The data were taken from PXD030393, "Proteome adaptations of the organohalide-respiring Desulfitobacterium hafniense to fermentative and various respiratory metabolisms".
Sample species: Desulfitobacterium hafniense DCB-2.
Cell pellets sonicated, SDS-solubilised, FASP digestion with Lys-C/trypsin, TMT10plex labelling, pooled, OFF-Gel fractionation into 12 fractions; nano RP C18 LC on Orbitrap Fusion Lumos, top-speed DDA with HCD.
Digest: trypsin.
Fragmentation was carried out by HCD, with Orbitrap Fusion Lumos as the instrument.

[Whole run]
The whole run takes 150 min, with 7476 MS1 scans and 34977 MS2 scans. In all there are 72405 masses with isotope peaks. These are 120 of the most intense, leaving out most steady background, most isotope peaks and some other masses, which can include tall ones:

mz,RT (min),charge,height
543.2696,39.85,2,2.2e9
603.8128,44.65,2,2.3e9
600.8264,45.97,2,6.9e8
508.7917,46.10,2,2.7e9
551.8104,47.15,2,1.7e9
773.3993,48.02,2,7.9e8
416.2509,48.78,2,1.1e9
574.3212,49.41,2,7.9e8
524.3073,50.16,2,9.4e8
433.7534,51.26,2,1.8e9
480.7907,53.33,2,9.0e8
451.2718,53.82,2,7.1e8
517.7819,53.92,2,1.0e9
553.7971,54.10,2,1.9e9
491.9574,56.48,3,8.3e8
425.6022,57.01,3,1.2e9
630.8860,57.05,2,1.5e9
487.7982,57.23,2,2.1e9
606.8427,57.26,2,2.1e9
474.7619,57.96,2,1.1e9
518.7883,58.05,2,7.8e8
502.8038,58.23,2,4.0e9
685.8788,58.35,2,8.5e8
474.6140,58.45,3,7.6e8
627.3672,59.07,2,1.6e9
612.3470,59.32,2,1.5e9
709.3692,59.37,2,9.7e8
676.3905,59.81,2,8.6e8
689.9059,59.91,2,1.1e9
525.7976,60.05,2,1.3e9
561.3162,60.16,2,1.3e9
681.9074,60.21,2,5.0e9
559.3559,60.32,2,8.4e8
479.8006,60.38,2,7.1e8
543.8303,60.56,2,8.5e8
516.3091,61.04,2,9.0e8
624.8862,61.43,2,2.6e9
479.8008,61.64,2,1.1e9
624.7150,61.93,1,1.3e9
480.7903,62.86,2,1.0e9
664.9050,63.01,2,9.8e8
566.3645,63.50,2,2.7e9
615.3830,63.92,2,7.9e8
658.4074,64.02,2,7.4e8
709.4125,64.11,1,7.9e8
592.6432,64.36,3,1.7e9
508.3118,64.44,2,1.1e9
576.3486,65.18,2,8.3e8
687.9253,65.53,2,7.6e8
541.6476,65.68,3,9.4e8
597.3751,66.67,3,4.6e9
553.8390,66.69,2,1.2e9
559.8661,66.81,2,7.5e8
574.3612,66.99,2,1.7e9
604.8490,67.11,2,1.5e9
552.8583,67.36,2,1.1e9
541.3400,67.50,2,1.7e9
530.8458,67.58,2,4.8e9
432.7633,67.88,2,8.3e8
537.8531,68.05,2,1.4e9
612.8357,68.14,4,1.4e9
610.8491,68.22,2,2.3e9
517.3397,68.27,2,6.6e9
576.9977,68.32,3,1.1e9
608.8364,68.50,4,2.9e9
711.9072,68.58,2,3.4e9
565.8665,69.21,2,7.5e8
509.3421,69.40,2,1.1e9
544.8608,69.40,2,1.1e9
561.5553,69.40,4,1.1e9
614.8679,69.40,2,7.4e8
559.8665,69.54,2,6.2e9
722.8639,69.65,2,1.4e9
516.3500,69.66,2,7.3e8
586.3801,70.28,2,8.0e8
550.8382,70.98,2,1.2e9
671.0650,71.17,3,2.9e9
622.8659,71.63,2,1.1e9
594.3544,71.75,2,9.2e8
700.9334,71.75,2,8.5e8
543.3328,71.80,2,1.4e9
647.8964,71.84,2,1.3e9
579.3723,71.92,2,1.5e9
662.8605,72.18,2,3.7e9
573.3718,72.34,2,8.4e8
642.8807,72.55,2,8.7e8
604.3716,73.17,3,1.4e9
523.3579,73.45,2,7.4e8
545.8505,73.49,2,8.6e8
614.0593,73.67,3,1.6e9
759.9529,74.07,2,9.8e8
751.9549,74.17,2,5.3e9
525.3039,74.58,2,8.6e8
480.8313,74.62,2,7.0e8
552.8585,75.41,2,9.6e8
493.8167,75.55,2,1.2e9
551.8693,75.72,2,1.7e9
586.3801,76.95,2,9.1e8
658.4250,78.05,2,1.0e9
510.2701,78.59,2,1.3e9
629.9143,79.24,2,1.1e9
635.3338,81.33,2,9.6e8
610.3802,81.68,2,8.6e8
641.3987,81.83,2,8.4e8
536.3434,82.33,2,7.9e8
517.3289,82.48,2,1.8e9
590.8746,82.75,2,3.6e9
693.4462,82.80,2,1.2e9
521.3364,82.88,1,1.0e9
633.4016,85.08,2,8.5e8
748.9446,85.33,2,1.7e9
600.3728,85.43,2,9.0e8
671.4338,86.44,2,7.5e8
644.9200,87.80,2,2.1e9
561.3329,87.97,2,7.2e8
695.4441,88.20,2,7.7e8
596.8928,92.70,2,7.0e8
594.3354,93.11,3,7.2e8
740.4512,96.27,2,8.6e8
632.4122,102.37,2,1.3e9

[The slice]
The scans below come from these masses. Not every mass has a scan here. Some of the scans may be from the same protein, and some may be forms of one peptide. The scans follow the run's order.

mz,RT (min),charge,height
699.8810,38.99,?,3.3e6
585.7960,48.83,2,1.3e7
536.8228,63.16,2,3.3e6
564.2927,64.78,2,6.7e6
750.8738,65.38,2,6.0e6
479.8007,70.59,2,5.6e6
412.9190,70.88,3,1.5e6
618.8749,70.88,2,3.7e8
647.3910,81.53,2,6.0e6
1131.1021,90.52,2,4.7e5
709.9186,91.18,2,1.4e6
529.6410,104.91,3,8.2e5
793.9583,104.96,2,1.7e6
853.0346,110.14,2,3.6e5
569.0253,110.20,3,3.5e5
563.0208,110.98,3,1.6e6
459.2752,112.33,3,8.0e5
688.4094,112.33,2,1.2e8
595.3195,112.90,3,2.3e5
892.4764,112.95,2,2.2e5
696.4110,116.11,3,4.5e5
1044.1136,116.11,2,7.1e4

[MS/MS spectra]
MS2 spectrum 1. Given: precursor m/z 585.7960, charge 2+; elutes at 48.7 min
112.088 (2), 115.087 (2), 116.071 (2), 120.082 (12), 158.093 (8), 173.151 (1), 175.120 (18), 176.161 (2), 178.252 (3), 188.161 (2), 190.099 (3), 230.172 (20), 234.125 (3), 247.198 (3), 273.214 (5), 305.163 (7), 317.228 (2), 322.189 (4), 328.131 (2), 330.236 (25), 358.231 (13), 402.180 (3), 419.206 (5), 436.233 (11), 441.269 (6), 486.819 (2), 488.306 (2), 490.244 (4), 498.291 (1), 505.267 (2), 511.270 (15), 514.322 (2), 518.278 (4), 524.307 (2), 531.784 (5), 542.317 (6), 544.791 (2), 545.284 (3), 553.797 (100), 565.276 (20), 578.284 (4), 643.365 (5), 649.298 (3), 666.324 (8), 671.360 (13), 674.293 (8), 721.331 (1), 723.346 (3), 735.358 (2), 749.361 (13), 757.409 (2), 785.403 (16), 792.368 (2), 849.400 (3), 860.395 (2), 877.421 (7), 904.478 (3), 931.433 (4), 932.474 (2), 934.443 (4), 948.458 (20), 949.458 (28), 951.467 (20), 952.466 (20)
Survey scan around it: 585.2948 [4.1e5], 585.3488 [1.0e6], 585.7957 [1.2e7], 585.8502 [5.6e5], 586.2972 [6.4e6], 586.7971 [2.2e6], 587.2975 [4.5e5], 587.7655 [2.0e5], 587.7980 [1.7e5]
Matched peaks: 112.09 imm(R-NH3) | 120.08 imm(F) | 158.09 y1-NH3 | 175.12 y1 | 230.17 intact tag | 305.16 y2-NH3 | 322.19 y2 | 330.24 a1 | 358.23 b1 | 419.21 y3-NH3 | 436.23 y3 | 441.27 b2-CH4SO | 505.27 b2 | 542.32 b3-CH4SO | 553.80 precursor-CH4SO^2 | 565.28 y4 | 649.30 y5-NH3 | 666.32 y5 | 671.36 b4-CH4SO | 735.36 b4 | 749.36 y6-CH4SO | 785.40 b5-CH4SO | 849.40 b5 | 932.47 b6-CH4SO
Peptide: (+229.16)-QM(+15.99)TENFR
Probability: 99%

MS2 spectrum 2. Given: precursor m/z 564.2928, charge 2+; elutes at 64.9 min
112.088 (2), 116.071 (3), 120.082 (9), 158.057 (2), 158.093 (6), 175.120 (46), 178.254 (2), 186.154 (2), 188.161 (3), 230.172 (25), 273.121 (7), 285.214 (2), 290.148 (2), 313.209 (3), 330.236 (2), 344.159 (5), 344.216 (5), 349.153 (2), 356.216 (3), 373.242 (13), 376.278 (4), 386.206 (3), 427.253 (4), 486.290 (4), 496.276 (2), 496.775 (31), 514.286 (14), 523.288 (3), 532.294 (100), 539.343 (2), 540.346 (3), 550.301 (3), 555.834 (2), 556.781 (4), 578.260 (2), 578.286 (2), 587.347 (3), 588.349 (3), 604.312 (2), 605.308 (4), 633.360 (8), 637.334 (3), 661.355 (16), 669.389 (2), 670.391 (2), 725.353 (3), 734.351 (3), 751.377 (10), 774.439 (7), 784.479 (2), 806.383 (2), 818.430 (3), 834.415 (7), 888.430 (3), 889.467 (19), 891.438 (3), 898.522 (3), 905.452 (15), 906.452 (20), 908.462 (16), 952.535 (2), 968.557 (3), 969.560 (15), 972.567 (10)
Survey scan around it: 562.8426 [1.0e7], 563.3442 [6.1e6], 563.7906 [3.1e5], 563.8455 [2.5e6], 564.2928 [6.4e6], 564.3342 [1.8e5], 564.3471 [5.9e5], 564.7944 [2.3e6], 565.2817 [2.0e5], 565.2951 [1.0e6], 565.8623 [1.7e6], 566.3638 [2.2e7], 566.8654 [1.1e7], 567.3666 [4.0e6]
Matched peaks: 112.09 imm(R-NH3) | 120.08 imm(F) | 158.09 y1-NH3 | 175.12 y1 | 230.17 intact tag | 273.12 y2-NH3 | 290.15 y2 | 349.15 internal NSF | 386.21 y3-NH3 | 427.25 b2-CH4SO | 514.29 b3-CH4SO | 532.29 y4-H2O | 550.30 y4 | 578.29 b3 | 637.33 y5 | 661.36 b4-CH4SO | 725.35 b4 | 734.35 y6-NH3 | 751.38 y6 | 774.44 b5-CH4SO | 889.47 b6-CH4SO
Peptide: (+229.16)-M(+15.99)NSFLDR
Probability: 99%

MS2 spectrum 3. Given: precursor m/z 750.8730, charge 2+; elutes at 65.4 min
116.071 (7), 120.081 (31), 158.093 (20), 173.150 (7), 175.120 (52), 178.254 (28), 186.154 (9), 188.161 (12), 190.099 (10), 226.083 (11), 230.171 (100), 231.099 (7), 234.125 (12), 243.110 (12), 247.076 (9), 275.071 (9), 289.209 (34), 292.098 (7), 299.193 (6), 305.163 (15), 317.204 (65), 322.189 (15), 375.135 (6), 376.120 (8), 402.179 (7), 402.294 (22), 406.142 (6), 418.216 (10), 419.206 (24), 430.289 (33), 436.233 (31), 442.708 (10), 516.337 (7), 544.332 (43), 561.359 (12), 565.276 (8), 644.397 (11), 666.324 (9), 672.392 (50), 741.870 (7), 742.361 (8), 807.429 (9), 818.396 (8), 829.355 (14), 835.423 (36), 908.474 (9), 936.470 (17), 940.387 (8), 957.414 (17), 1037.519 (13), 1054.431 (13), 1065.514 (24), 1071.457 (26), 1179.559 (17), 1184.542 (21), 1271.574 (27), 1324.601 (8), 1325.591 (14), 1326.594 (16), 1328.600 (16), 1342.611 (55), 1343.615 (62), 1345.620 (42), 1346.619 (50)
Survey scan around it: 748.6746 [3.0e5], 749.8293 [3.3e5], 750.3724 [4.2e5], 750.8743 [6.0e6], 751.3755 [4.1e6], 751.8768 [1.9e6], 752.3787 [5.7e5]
Compared with scan 1, this peptide measures about 330.15 Da heavier. Shared peaks include that scan's y1, y2, y3, y4 and y5. Moved by the same mass: scan 1's b2 to 835.42 (b5 here), b4 to 1065.51 (b7 here), b5 to 1179.56 (b8 here).
Matched peaks: 120.08 imm(F) | 158.09 y1-NH3 | 175.12 y1 | 230.17 intact tag | 231.10 internal TE | 243.11 internal NQ | 289.21 a1 | 292.10 internal QM(+31.99) | 305.16 y2-NH3 | 317.20 b1 | 322.19 y2 | 402.29 a2 | 406.14 internal NQM(+31.99) | 419.21 y3-NH3 | 430.29 b2 | 436.23 y3 | 516.34 a3 | 544.33 b3 | 565.28 y4 | 644.40 a4 | 666.32 y5 | 672.39 b4 | 741.87 precursor-H2O^2 | 742.36 precursor-NH3^2 | 807.43 a5 | 818.40 b5-NH3 | 829.36 y6 | 835.42 b5 | 908.47 a6 | 936.47 b6 | 940.39 y7-NH3 | 957.41 y7 | 1037.52 a7 | 1054.43 y8-NH3 | 1065.51 b7 | 1071.46 y8 | 1179.56 b8 | 1184.54 y9
Peptide: (+229.16)-SLNQM(+31.99)TENFR
Probability: 90%

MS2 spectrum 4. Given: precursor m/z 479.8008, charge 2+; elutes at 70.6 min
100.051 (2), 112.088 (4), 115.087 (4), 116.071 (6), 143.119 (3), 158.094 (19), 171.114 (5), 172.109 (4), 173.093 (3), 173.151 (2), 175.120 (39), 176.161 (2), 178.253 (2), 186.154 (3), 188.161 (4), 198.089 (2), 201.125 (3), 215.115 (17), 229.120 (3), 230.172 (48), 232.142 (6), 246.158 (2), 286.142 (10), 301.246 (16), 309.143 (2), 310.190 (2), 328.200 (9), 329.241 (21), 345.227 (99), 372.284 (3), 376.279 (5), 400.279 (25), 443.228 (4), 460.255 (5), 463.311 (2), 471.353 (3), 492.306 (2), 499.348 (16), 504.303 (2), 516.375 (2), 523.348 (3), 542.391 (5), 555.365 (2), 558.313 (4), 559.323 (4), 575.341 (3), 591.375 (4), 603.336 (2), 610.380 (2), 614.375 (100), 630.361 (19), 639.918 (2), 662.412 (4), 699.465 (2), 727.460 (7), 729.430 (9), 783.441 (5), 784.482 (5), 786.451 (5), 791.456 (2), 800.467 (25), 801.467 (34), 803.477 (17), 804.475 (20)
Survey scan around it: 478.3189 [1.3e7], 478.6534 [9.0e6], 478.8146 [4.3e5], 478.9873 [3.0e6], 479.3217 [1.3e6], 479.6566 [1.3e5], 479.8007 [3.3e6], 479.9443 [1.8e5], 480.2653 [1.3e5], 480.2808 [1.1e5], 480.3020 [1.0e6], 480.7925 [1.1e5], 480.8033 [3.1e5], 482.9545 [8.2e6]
Matched peaks: 112.09 imm(R-NH3) | 143.12 internal AV-CO | 158.09 y1-NH3 | 171.11 internal AV | 175.12 y1 | 201.13 internal DL-CO | 215.12 y2-NH3 | 229.12 internal DL | 230.17 intact tag | 232.14 y2 | 286.14 internal AVD | 301.25 a1 | 328.20 y3-NH3 | 329.24 b1 | 345.23 y3 | 372.28 a2 | 400.28 b2 | 443.23 y4-NH3 | 460.26 y4 | 471.35 a3 | 499.35 b3 | 559.32 y5 | 614.38 b4 | 630.36 y6 | 699.47 a5 | 727.46 b5 | 784.48 b6
Peptide: (+229.16)-VAVDLGR
Probability: 99%

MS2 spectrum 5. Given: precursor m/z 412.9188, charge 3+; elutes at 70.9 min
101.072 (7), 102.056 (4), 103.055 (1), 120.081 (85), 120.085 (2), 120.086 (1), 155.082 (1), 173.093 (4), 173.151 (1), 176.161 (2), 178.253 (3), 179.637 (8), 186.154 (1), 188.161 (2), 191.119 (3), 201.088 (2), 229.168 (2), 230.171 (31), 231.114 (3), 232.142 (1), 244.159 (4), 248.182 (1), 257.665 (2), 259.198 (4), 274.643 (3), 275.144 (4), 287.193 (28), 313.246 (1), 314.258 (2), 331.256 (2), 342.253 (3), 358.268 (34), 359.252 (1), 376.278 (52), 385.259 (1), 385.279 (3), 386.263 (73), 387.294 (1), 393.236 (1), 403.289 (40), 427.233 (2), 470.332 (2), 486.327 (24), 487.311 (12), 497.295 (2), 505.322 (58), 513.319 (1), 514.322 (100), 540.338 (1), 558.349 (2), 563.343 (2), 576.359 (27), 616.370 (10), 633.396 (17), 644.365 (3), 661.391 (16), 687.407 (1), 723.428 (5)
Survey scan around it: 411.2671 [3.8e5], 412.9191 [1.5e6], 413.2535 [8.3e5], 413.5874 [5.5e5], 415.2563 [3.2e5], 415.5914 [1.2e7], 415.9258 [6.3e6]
Matched peaks: 101.07 imm(Q) | 102.06 imm(E) | 120.08 imm(F) | 173.09 internal AE-CO | 201.09 internal AE | 230.17 intact tag | 244.16 y2-H2O^2 | 259.20 a1 | 287.19 b1 | 358.27 a2 | 359.25 y1-NH3 | 376.28 y1 | 386.26 b2 | 486.33 a3 | 487.31 y2-H2O | 497.30 b3-NH3 | 505.32 y2 | 514.32 b3 | 558.35 y3-H2O | 576.36 y3 | 633.40 a4 | 644.37 b4-NH3 | 661.39 b4 | 723.43 y4
Peptide: (+229.16)-GVQFAEK(+229.16)
Probability: 99%

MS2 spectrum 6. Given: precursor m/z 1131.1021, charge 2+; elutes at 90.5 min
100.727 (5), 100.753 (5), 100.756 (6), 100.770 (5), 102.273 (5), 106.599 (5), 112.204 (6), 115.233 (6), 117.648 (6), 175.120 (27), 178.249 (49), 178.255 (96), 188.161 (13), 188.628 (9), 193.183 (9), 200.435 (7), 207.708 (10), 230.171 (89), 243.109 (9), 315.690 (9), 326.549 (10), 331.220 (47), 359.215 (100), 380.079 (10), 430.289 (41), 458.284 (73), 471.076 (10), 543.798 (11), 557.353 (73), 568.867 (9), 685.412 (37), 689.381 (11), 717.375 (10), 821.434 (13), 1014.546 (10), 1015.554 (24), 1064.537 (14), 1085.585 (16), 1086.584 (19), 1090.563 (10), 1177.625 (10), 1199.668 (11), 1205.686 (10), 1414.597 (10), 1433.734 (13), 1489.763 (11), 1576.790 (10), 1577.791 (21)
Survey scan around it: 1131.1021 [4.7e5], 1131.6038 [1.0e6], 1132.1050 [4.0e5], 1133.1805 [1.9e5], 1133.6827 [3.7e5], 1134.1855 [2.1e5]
Matched peaks: 175.12 y1 | 230.17 intact tag | 243.11 internal QN | 331.22 a1 | 359.22 b1 | 430.29 a2 | 458.28 b2 | 557.35 b3 | 685.41 b4 | 821.43 y7 | 1014.55 b8 | 1085.59 b9 | 1086.58 b9+i | 1489.76 y14 | 1576.79 y15
Peptide: (+229.16)-EVVQSGANAIQNAQQAFTR
Probability: 99%

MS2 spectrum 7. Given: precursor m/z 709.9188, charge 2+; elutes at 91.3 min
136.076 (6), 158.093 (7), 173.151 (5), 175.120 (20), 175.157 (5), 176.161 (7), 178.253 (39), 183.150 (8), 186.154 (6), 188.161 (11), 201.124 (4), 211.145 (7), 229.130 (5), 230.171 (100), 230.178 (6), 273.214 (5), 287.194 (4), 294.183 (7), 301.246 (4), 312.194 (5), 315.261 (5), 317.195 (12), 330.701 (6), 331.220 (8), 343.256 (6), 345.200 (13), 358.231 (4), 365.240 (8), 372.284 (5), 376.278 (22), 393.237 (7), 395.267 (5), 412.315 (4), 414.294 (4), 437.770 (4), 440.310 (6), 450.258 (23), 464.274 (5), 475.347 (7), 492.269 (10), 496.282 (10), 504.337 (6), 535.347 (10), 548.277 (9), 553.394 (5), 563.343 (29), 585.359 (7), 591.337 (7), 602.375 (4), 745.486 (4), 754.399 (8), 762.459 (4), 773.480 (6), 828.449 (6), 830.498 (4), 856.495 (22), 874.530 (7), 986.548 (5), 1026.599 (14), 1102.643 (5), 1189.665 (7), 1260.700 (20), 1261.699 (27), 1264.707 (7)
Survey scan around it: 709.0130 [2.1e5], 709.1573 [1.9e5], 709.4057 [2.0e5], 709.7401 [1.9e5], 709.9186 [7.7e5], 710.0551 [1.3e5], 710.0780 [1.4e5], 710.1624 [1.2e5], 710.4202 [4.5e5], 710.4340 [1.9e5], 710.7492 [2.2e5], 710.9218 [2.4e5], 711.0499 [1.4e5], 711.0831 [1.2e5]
Matched peaks: 136.08 imm(Y) | 158.09 y1-NH3 | 175.12 y1 | 229.13 y2-NH3 | 230.17 intact tag | 294.18 internal PLT-H2O | 312.19 internal PLT | 317.20 y3 | 365.24 a1 | 393.24 b1 | 450.26 b2 | 535.35 a3 | 563.34 b3 | 745.49 a5 | 773.48 b5 | 856.50 y8 | 874.53 b6 | 1026.60 y10 | 1102.64 b8
Peptide: (+229.16)-YGLPLTVEAAR
Probability: 99%

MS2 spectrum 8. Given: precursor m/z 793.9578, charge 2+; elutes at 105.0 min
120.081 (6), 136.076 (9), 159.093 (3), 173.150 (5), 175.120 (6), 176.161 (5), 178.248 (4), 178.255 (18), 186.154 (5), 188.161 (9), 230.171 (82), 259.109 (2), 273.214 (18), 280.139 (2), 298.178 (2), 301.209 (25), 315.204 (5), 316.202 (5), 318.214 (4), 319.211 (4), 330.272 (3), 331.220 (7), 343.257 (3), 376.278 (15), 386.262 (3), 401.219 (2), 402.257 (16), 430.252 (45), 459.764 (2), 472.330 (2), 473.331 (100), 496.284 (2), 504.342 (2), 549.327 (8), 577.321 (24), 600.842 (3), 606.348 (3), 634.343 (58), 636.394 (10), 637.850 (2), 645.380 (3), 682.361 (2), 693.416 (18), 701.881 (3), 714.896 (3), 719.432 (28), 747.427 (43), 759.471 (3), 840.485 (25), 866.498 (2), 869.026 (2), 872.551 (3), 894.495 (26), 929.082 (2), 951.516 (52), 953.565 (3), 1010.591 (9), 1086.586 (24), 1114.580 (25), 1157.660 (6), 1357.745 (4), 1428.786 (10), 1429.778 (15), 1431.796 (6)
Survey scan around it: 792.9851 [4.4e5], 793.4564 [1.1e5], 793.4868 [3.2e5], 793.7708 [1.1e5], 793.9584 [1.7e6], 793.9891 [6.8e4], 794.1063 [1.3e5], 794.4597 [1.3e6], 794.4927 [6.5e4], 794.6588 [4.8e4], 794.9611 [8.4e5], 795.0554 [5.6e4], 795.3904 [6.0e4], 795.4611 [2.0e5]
Matched peaks: 120.08 imm(F) | 136.08 imm(Y) | 230.17 intact tag | 273.21 a1 | 301.21 b1 | 376.28 y1 | 402.26 a2 | 430.25 b2 | 473.33 y2 | 549.33 a3 | 577.32 b3 | 606.35 a4 | 634.34 b4 | 636.39 y3 | 693.42 y4 | 719.43 a5 | 747.43 b5 | 840.49 y5 | 866.50 a6 | 894.50 b6 | 951.52 b7 | 953.57 y6 | 1010.59 y7 | 1086.59 a8 | 1114.58 b8 | 1157.66 y8
Peptide: (+229.16)-AEFGIFGYPK(+229.16)
Probability: 99%

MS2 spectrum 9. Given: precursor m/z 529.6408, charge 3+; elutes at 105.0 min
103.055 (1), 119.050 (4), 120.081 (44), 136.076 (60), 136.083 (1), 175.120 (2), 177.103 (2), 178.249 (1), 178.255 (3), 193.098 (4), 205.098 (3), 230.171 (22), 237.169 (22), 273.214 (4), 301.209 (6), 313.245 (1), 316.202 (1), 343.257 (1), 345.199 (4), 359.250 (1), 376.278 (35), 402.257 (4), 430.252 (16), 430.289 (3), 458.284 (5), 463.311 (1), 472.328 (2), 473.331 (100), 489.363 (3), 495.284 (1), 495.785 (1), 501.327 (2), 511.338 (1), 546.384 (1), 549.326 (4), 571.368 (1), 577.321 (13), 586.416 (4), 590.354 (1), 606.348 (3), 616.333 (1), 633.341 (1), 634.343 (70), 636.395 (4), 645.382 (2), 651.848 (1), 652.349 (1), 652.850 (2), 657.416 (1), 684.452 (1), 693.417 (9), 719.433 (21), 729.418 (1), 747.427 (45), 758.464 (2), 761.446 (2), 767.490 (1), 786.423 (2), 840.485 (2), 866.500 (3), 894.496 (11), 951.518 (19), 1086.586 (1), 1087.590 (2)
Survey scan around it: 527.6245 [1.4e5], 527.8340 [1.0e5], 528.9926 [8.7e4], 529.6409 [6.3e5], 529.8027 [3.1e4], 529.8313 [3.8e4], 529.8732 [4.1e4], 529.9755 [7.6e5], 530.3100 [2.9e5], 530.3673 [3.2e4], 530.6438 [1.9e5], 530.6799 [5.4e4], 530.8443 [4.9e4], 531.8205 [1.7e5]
Same neutral mass as scan 8, in a different charge state and at about the same time. The peaks in common include that scan's b5, b6, b7, y1, y2, y3, y4 and y5.
Matched peaks: 120.08 imm(F) | 136.08 imm(Y) | 177.10 internal FG-CO | 205.10 internal FG | 230.17 intact tag | 237.17 y2^2 | 273.21 a1 | 301.21 b1 | 359.25 y1-NH3 | 376.28 y1 | 402.26 a2 | 430.25 b2 | 473.33 y2 | 549.33 a3 | 577.32 b3 | 606.35 a4 | 616.33 b4-H2O | 634.34 b4 | 636.40 y3 | 693.42 y4 | 719.43 a5 | 729.42 b5-H2O | 747.43 b5 | 840.49 y5 | 866.50 a6 | 894.50 b6 | 951.52 b7
Peptide: (+229.16)-AEFGIFGYPK(+229.16)
Probability: 99%

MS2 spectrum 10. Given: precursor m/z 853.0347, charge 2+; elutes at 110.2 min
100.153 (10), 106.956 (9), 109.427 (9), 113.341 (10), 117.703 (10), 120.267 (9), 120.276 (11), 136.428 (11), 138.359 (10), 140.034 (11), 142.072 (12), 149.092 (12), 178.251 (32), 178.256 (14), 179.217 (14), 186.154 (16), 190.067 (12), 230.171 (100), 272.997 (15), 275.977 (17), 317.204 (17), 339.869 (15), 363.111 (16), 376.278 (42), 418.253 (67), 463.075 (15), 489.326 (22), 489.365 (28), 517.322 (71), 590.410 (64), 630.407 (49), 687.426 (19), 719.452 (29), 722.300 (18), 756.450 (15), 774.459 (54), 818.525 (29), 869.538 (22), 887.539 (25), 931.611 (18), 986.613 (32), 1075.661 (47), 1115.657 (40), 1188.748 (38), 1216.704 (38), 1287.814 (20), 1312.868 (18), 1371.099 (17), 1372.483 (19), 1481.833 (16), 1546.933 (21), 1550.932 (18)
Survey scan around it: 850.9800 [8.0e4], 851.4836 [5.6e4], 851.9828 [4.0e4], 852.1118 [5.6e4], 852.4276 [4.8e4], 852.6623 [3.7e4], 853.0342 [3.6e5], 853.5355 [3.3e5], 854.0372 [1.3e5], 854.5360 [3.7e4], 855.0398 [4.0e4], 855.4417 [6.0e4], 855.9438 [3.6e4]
Matched peaks: 230.17 intact tag | 317.20 b1 | 376.28 y1 | 418.25 b2 | 489.33 a3 | 489.37 y2 | 517.32 b3 | 590.41 y3 | 630.41 b4 | 687.43 b5 | 719.45 y4 | 756.45 b6-H2O | 774.46 b6 | 818.53 y5 | 869.54 b7-H2O | 887.54 b7 | 931.61 y6 | 986.61 b8 | 1075.66 y8 | 1115.66 b9 | 1188.75 y9 | 1216.70 b10 | 1287.81 y10
Peptide: (+229.16)-STVIGSIVETIK(+229.16)
Probability: 99%

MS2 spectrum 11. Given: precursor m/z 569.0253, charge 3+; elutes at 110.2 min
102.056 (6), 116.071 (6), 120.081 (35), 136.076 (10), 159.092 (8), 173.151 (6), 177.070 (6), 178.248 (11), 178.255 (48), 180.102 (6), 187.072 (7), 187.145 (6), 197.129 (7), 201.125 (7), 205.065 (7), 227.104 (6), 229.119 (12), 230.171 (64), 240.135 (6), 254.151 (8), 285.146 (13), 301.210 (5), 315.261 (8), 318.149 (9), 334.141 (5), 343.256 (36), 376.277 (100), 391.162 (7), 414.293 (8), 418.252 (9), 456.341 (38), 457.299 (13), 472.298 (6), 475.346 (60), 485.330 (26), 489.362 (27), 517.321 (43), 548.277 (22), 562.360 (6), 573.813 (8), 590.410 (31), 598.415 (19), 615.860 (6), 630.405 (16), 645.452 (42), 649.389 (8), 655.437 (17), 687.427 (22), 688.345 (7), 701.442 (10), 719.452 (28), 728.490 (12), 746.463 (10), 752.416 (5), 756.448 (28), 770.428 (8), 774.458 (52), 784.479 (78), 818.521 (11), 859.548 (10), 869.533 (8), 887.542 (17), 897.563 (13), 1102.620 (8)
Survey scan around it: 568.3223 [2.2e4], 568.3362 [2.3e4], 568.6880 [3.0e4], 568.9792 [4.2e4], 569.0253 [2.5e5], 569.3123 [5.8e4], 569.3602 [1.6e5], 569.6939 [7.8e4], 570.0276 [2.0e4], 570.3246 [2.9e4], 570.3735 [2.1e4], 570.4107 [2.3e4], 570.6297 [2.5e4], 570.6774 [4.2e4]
The same neutral mass as scan 10, in a different charge state and at about the same time. Recurring here: scan 10's b5, b6, b7, y1, y2, y3, y4 and y5.
Matched peaks: 102.06 imm(E) | 230.17 intact tag | 376.28 y1 | 418.25 b2 | 457.30 y6-H2O^2 | 489.36 y2 | 517.32 b3 | 590.41 y3 | 630.41 b4 | 687.43 b5 | 701.44 y4-H2O | 719.45 y4 | 746.46 a6 | 756.45 b6-H2O | 774.46 b6 | 818.52 y5 | 859.55 a7 | 869.53 b7-H2O | 887.54 b7
Peptide: (+229.16)-STVIGSIVETIK(+229.16)
Probability: 99%

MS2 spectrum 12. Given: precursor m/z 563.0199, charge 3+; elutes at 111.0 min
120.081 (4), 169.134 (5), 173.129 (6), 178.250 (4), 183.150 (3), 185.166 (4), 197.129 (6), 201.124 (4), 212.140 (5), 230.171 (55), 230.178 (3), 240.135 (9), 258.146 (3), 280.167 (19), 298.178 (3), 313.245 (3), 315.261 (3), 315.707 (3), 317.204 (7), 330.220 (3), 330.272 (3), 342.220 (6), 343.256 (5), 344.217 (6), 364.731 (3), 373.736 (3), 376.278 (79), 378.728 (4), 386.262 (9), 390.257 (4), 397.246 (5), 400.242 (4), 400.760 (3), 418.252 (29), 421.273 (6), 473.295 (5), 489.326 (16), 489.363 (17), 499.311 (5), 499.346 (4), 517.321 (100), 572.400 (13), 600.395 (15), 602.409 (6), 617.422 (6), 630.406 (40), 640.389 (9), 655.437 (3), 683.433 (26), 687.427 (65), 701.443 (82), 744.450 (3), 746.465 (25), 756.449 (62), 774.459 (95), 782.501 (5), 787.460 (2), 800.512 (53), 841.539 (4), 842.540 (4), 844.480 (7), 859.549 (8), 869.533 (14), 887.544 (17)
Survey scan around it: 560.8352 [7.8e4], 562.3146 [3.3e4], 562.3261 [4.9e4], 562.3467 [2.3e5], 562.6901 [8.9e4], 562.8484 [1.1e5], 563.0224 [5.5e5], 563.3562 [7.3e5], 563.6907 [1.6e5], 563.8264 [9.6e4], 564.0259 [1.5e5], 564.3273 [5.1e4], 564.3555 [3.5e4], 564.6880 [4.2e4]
Relative to scan 11, this peptide measures about 18.02 Da lighter. Shared peaks include scan 11's b2, b3, b4, b5, b6, b7, y1 and y2. Moved by the same mass: scan 11's y3 to 572.40, y4 to 701.44, y5 to 800.51.
Matched peaks: 169.13 internal T(-18.01)I-CO | 173.13 internal TV-CO | 197.13 internal T(-18.01)I | 201.12 internal TV | 230.17 intact tag | 240.14 internal IGS-H2O | 258.15 internal IGS | 317.20 b1 | 342.22 y4-H2O^2 | 376.28 y1 | 390.26 a2 | 400.24 b2-H2O | 400.76 y5^2 | 418.25 b2 | 489.33 a3 | 489.36 y2 | 499.31 b3-H2O | 517.32 b3 | 572.40 y3 | 602.41 a4 | 630.41 b4 | 683.43 y4-H2O | 687.43 b5 | 701.44 y4 | 746.47 a6 | 756.45 b6-H2O | 774.46 b6 | 782.50 y5-H2O | 800.51 y5 | 859.55 a7 | 869.53 b7-H2O | 887.54 b7
Peptide: (+229.16)-STVIGSIVET(-18.01)IK(+229.16)
Probability: 90%

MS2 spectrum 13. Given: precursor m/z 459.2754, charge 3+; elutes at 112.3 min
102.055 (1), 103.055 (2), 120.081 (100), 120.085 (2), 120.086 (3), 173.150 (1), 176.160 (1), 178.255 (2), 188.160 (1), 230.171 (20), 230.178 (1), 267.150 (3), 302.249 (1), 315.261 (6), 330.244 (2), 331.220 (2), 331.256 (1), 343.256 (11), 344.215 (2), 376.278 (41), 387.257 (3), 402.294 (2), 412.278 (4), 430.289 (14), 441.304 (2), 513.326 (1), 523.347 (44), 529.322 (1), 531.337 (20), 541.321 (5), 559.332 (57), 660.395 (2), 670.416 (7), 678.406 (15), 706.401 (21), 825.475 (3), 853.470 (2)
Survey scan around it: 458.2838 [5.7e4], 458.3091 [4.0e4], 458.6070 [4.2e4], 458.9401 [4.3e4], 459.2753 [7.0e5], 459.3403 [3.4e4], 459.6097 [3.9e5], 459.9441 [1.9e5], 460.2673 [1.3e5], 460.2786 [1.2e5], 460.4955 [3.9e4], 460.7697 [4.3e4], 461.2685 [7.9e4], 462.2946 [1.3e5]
Matched peaks: 102.06 imm(E) | 120.08 imm(F) | 230.17 intact tag | 315.26 a1 | 343.26 b1 | 376.28 y1 | 402.29 a2 | 412.28 b2-H2O | 430.29 b2 | 523.35 y2 | 531.34 a3 | 541.32 b3-H2O | 559.33 b3 | 670.42 y3 | 678.41 a4 | 706.40 b4 | 825.48 a5 | 853.47 b5
Peptide: (+229.16)-ISEFFFK(+229.16)
Probability: 99%

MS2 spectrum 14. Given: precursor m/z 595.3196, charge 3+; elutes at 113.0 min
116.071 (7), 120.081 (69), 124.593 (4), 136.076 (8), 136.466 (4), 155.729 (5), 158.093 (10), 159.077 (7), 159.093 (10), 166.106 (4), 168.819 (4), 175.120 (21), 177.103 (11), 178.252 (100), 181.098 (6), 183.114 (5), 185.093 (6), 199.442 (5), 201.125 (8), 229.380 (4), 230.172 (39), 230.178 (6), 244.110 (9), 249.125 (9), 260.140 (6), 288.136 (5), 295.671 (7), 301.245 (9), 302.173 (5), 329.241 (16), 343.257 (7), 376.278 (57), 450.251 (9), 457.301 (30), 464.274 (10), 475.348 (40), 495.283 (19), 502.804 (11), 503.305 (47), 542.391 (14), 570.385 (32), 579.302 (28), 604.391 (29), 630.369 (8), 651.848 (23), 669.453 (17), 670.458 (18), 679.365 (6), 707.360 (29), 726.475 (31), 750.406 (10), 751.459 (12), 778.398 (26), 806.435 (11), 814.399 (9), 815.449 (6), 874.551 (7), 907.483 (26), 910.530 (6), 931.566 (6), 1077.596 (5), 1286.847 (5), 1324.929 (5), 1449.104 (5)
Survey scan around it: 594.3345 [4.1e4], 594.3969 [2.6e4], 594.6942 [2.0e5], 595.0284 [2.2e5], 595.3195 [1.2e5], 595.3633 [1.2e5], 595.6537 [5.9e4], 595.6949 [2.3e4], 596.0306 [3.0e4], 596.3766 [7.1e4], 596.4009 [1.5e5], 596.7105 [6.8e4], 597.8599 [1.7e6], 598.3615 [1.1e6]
Matched peaks: 120.08 imm(F) | 158.09 y1-NH3 | 159.09 imm(W) | 175.12 y1 | 230.17 intact tag | 450.25 y3 | 464.27 b2 | 579.30 b3 | 679.37 a4 | 707.36 b4 | 750.41 a5 | 778.40 b5 | 806.44 y6 | 907.48 y7 | 1077.60 y9
Peptide: (+229.16)-SFDQAVTGWIFQR
Probability: 95%
Further peaks fit a co-eluting peptide: (+229.16)-VQLVGFGTFEVK(+229.16), 3+, precursor 594.70. Ions: 376.28 y1 | 457.30 b2 | 475.35 y2 | 570.39 b3 | 604.39 y3 | 669.45 b4 | 726.48 b5 | 751.46 y4

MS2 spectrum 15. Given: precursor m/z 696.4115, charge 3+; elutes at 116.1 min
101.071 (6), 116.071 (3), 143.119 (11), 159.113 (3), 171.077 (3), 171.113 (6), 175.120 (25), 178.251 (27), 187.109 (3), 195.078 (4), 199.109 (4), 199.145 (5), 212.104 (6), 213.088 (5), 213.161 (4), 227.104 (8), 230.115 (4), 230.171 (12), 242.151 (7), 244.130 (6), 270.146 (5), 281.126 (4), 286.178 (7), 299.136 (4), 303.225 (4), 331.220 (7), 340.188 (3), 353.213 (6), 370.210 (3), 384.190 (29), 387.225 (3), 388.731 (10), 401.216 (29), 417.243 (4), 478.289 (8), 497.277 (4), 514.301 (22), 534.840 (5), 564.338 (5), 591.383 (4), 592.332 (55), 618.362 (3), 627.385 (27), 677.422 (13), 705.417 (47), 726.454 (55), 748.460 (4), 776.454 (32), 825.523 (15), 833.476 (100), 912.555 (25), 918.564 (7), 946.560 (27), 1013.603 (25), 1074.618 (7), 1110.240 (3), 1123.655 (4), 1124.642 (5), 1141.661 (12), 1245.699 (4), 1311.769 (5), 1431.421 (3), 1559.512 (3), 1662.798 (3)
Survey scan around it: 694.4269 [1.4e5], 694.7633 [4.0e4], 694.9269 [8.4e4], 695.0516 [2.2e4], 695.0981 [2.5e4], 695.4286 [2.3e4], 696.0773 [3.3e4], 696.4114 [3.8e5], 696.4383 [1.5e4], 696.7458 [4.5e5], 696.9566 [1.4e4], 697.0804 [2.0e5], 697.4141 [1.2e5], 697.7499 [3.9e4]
Matched peaks: 101.07 imm(Q) | 143.12 internal GL-CO | 159.11 internal SV-CO | 171.11 internal GL | 175.12 y1 | 187.11 internal SV | 199.11 internal PE-CO | 199.15 internal VV | 212.10 internal QT-H2O | 213.16 internal VI | 227.10 internal PE | 230.12 internal QT | 230.17 intact tag | 242.15 internal LQ | 286.18 internal SVV | 303.23 a1 | 331.22 b1 | 340.19 internal LPE | 370.21 internal AGLQ | 384.19 y3-NH3 | 387.23 internal TSVV | 401.22 y3 | 478.29 b2 | 497.28 y4-NH3 | 514.30 y4 | 564.34 a3 | 592.33 b3 | 627.39 y5 | 677.42 a4 | 705.42 b4 | 726.45 y6 | 748.46 a5 | 776.45 b5 | 825.52 y7 | 833.48 b6 | 912.56 y8 | 918.56 a7 | 946.56 b7 | 1013.60 y9 | 1074.62 b8 | 1123.66 y10-H2O | 1124.64 y10-NH3 | 1141.66 y10 | 1311.77 y12
Peptide: (+229.16)-TFNLAGLQTSVVILPER
Probability: 99%

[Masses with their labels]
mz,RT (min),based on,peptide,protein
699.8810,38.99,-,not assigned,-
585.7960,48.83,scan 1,(+229.16)-QM(+15.99)TENFR,Methyl-accepting chemotaxis sensory transducer (B8FVG5)
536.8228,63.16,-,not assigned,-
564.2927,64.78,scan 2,(+229.16)-M(+15.99)NSFLDR,Methyl-accepting chemotaxis sensory transducer (B8FVG5)
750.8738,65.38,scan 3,(+229.16)-SLNQM(+31.99)TENFR,Methyl-accepting chemotaxis sensory transducer (B8FVG5)
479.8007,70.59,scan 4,(+229.16)-VAVDLGR,cysteine-S-conjugate beta-lyase (B8FUG0)
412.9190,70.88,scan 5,(+229.16)-GVQFAEK(+229.16),Methyl-accepting chemotaxis sensory transducer (B8FVG5)
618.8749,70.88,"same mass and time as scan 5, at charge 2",(+229.16)-GVQFAEK(+229.16),Methyl-accepting chemotaxis sensory transducer (B8FVG5)
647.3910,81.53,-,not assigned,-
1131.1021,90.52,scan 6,(+229.16)-EVVQSGANAIQNAQQAFTR,Methyl-accepting chemotaxis sensory transducer (B8FVG5)
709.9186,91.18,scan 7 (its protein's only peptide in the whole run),(+229.16)-YGLPLTVEAAR,RelA/SpoT domain protein (B8FTF3) (rests on one peptide)
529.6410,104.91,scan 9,(+229.16)-AEFGIFGYPK(+229.16),cysteine-S-conjugate beta-lyase (B8FUG0)
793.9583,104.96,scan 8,(+229.16)-AEFGIFGYPK(+229.16),cysteine-S-conjugate beta-lyase (B8FUG0)
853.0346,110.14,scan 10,(+229.16)-STVIGSIVETIK(+229.16),Methyl-accepting chemotaxis sensory transducer (B8FVG5)
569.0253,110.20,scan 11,(+229.16)-STVIGSIVETIK(+229.16),Methyl-accepting chemotaxis sensory transducer (B8FVG5)
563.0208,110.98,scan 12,(+229.16)-STVIGSIVET(-18.01)IK(+229.16),Methyl-accepting chemotaxis sensory transducer (B8FVG5)
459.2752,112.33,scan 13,(+229.16)-ISEFFFK(+229.16),Methyl-accepting chemotaxis sensory transducer (B8FVG5)
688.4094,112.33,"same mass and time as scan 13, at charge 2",(+229.16)-ISEFFFK(+229.16),Methyl-accepting chemotaxis sensory transducer (B8FVG5)
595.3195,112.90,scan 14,(+229.16)-SFDQAVTGWIFQR,cysteine-S-conjugate beta-lyase (B8FUG0)
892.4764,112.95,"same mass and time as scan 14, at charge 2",(+229.16)-SFDQAVTGWIFQR,cysteine-S-conjugate beta-lyase (B8FUG0)
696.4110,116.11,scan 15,(+229.16)-TFNLAGLQTSVVILPER,cysteine-S-conjugate beta-lyase (B8FUG0)
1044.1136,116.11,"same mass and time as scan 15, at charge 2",(+229.16)-TFNLAGLQTSVVILPER,cysteine-S-conjugate beta-lyase (B8FUG0)

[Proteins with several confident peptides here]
- Scans 1, 2, 3, 5, 6, 10, 11, 12 and 13: 7 peptides of Methyl-accepting chemotaxis sensory transducer (Dhaf_4362, B8FVG5). These scans cover residues 1-14, 95-101, 126-135, 257-268 and 339-357 of its 445 residues.
- Scans 4, 8, 9, 14 and 15: 4 peptides of cysteine-S-conjugate beta-lyase (Dhaf_4223, B8FUG0). These scans cover residues 58-67, 72-84, 243-259 and 356-362 of its 397 residues.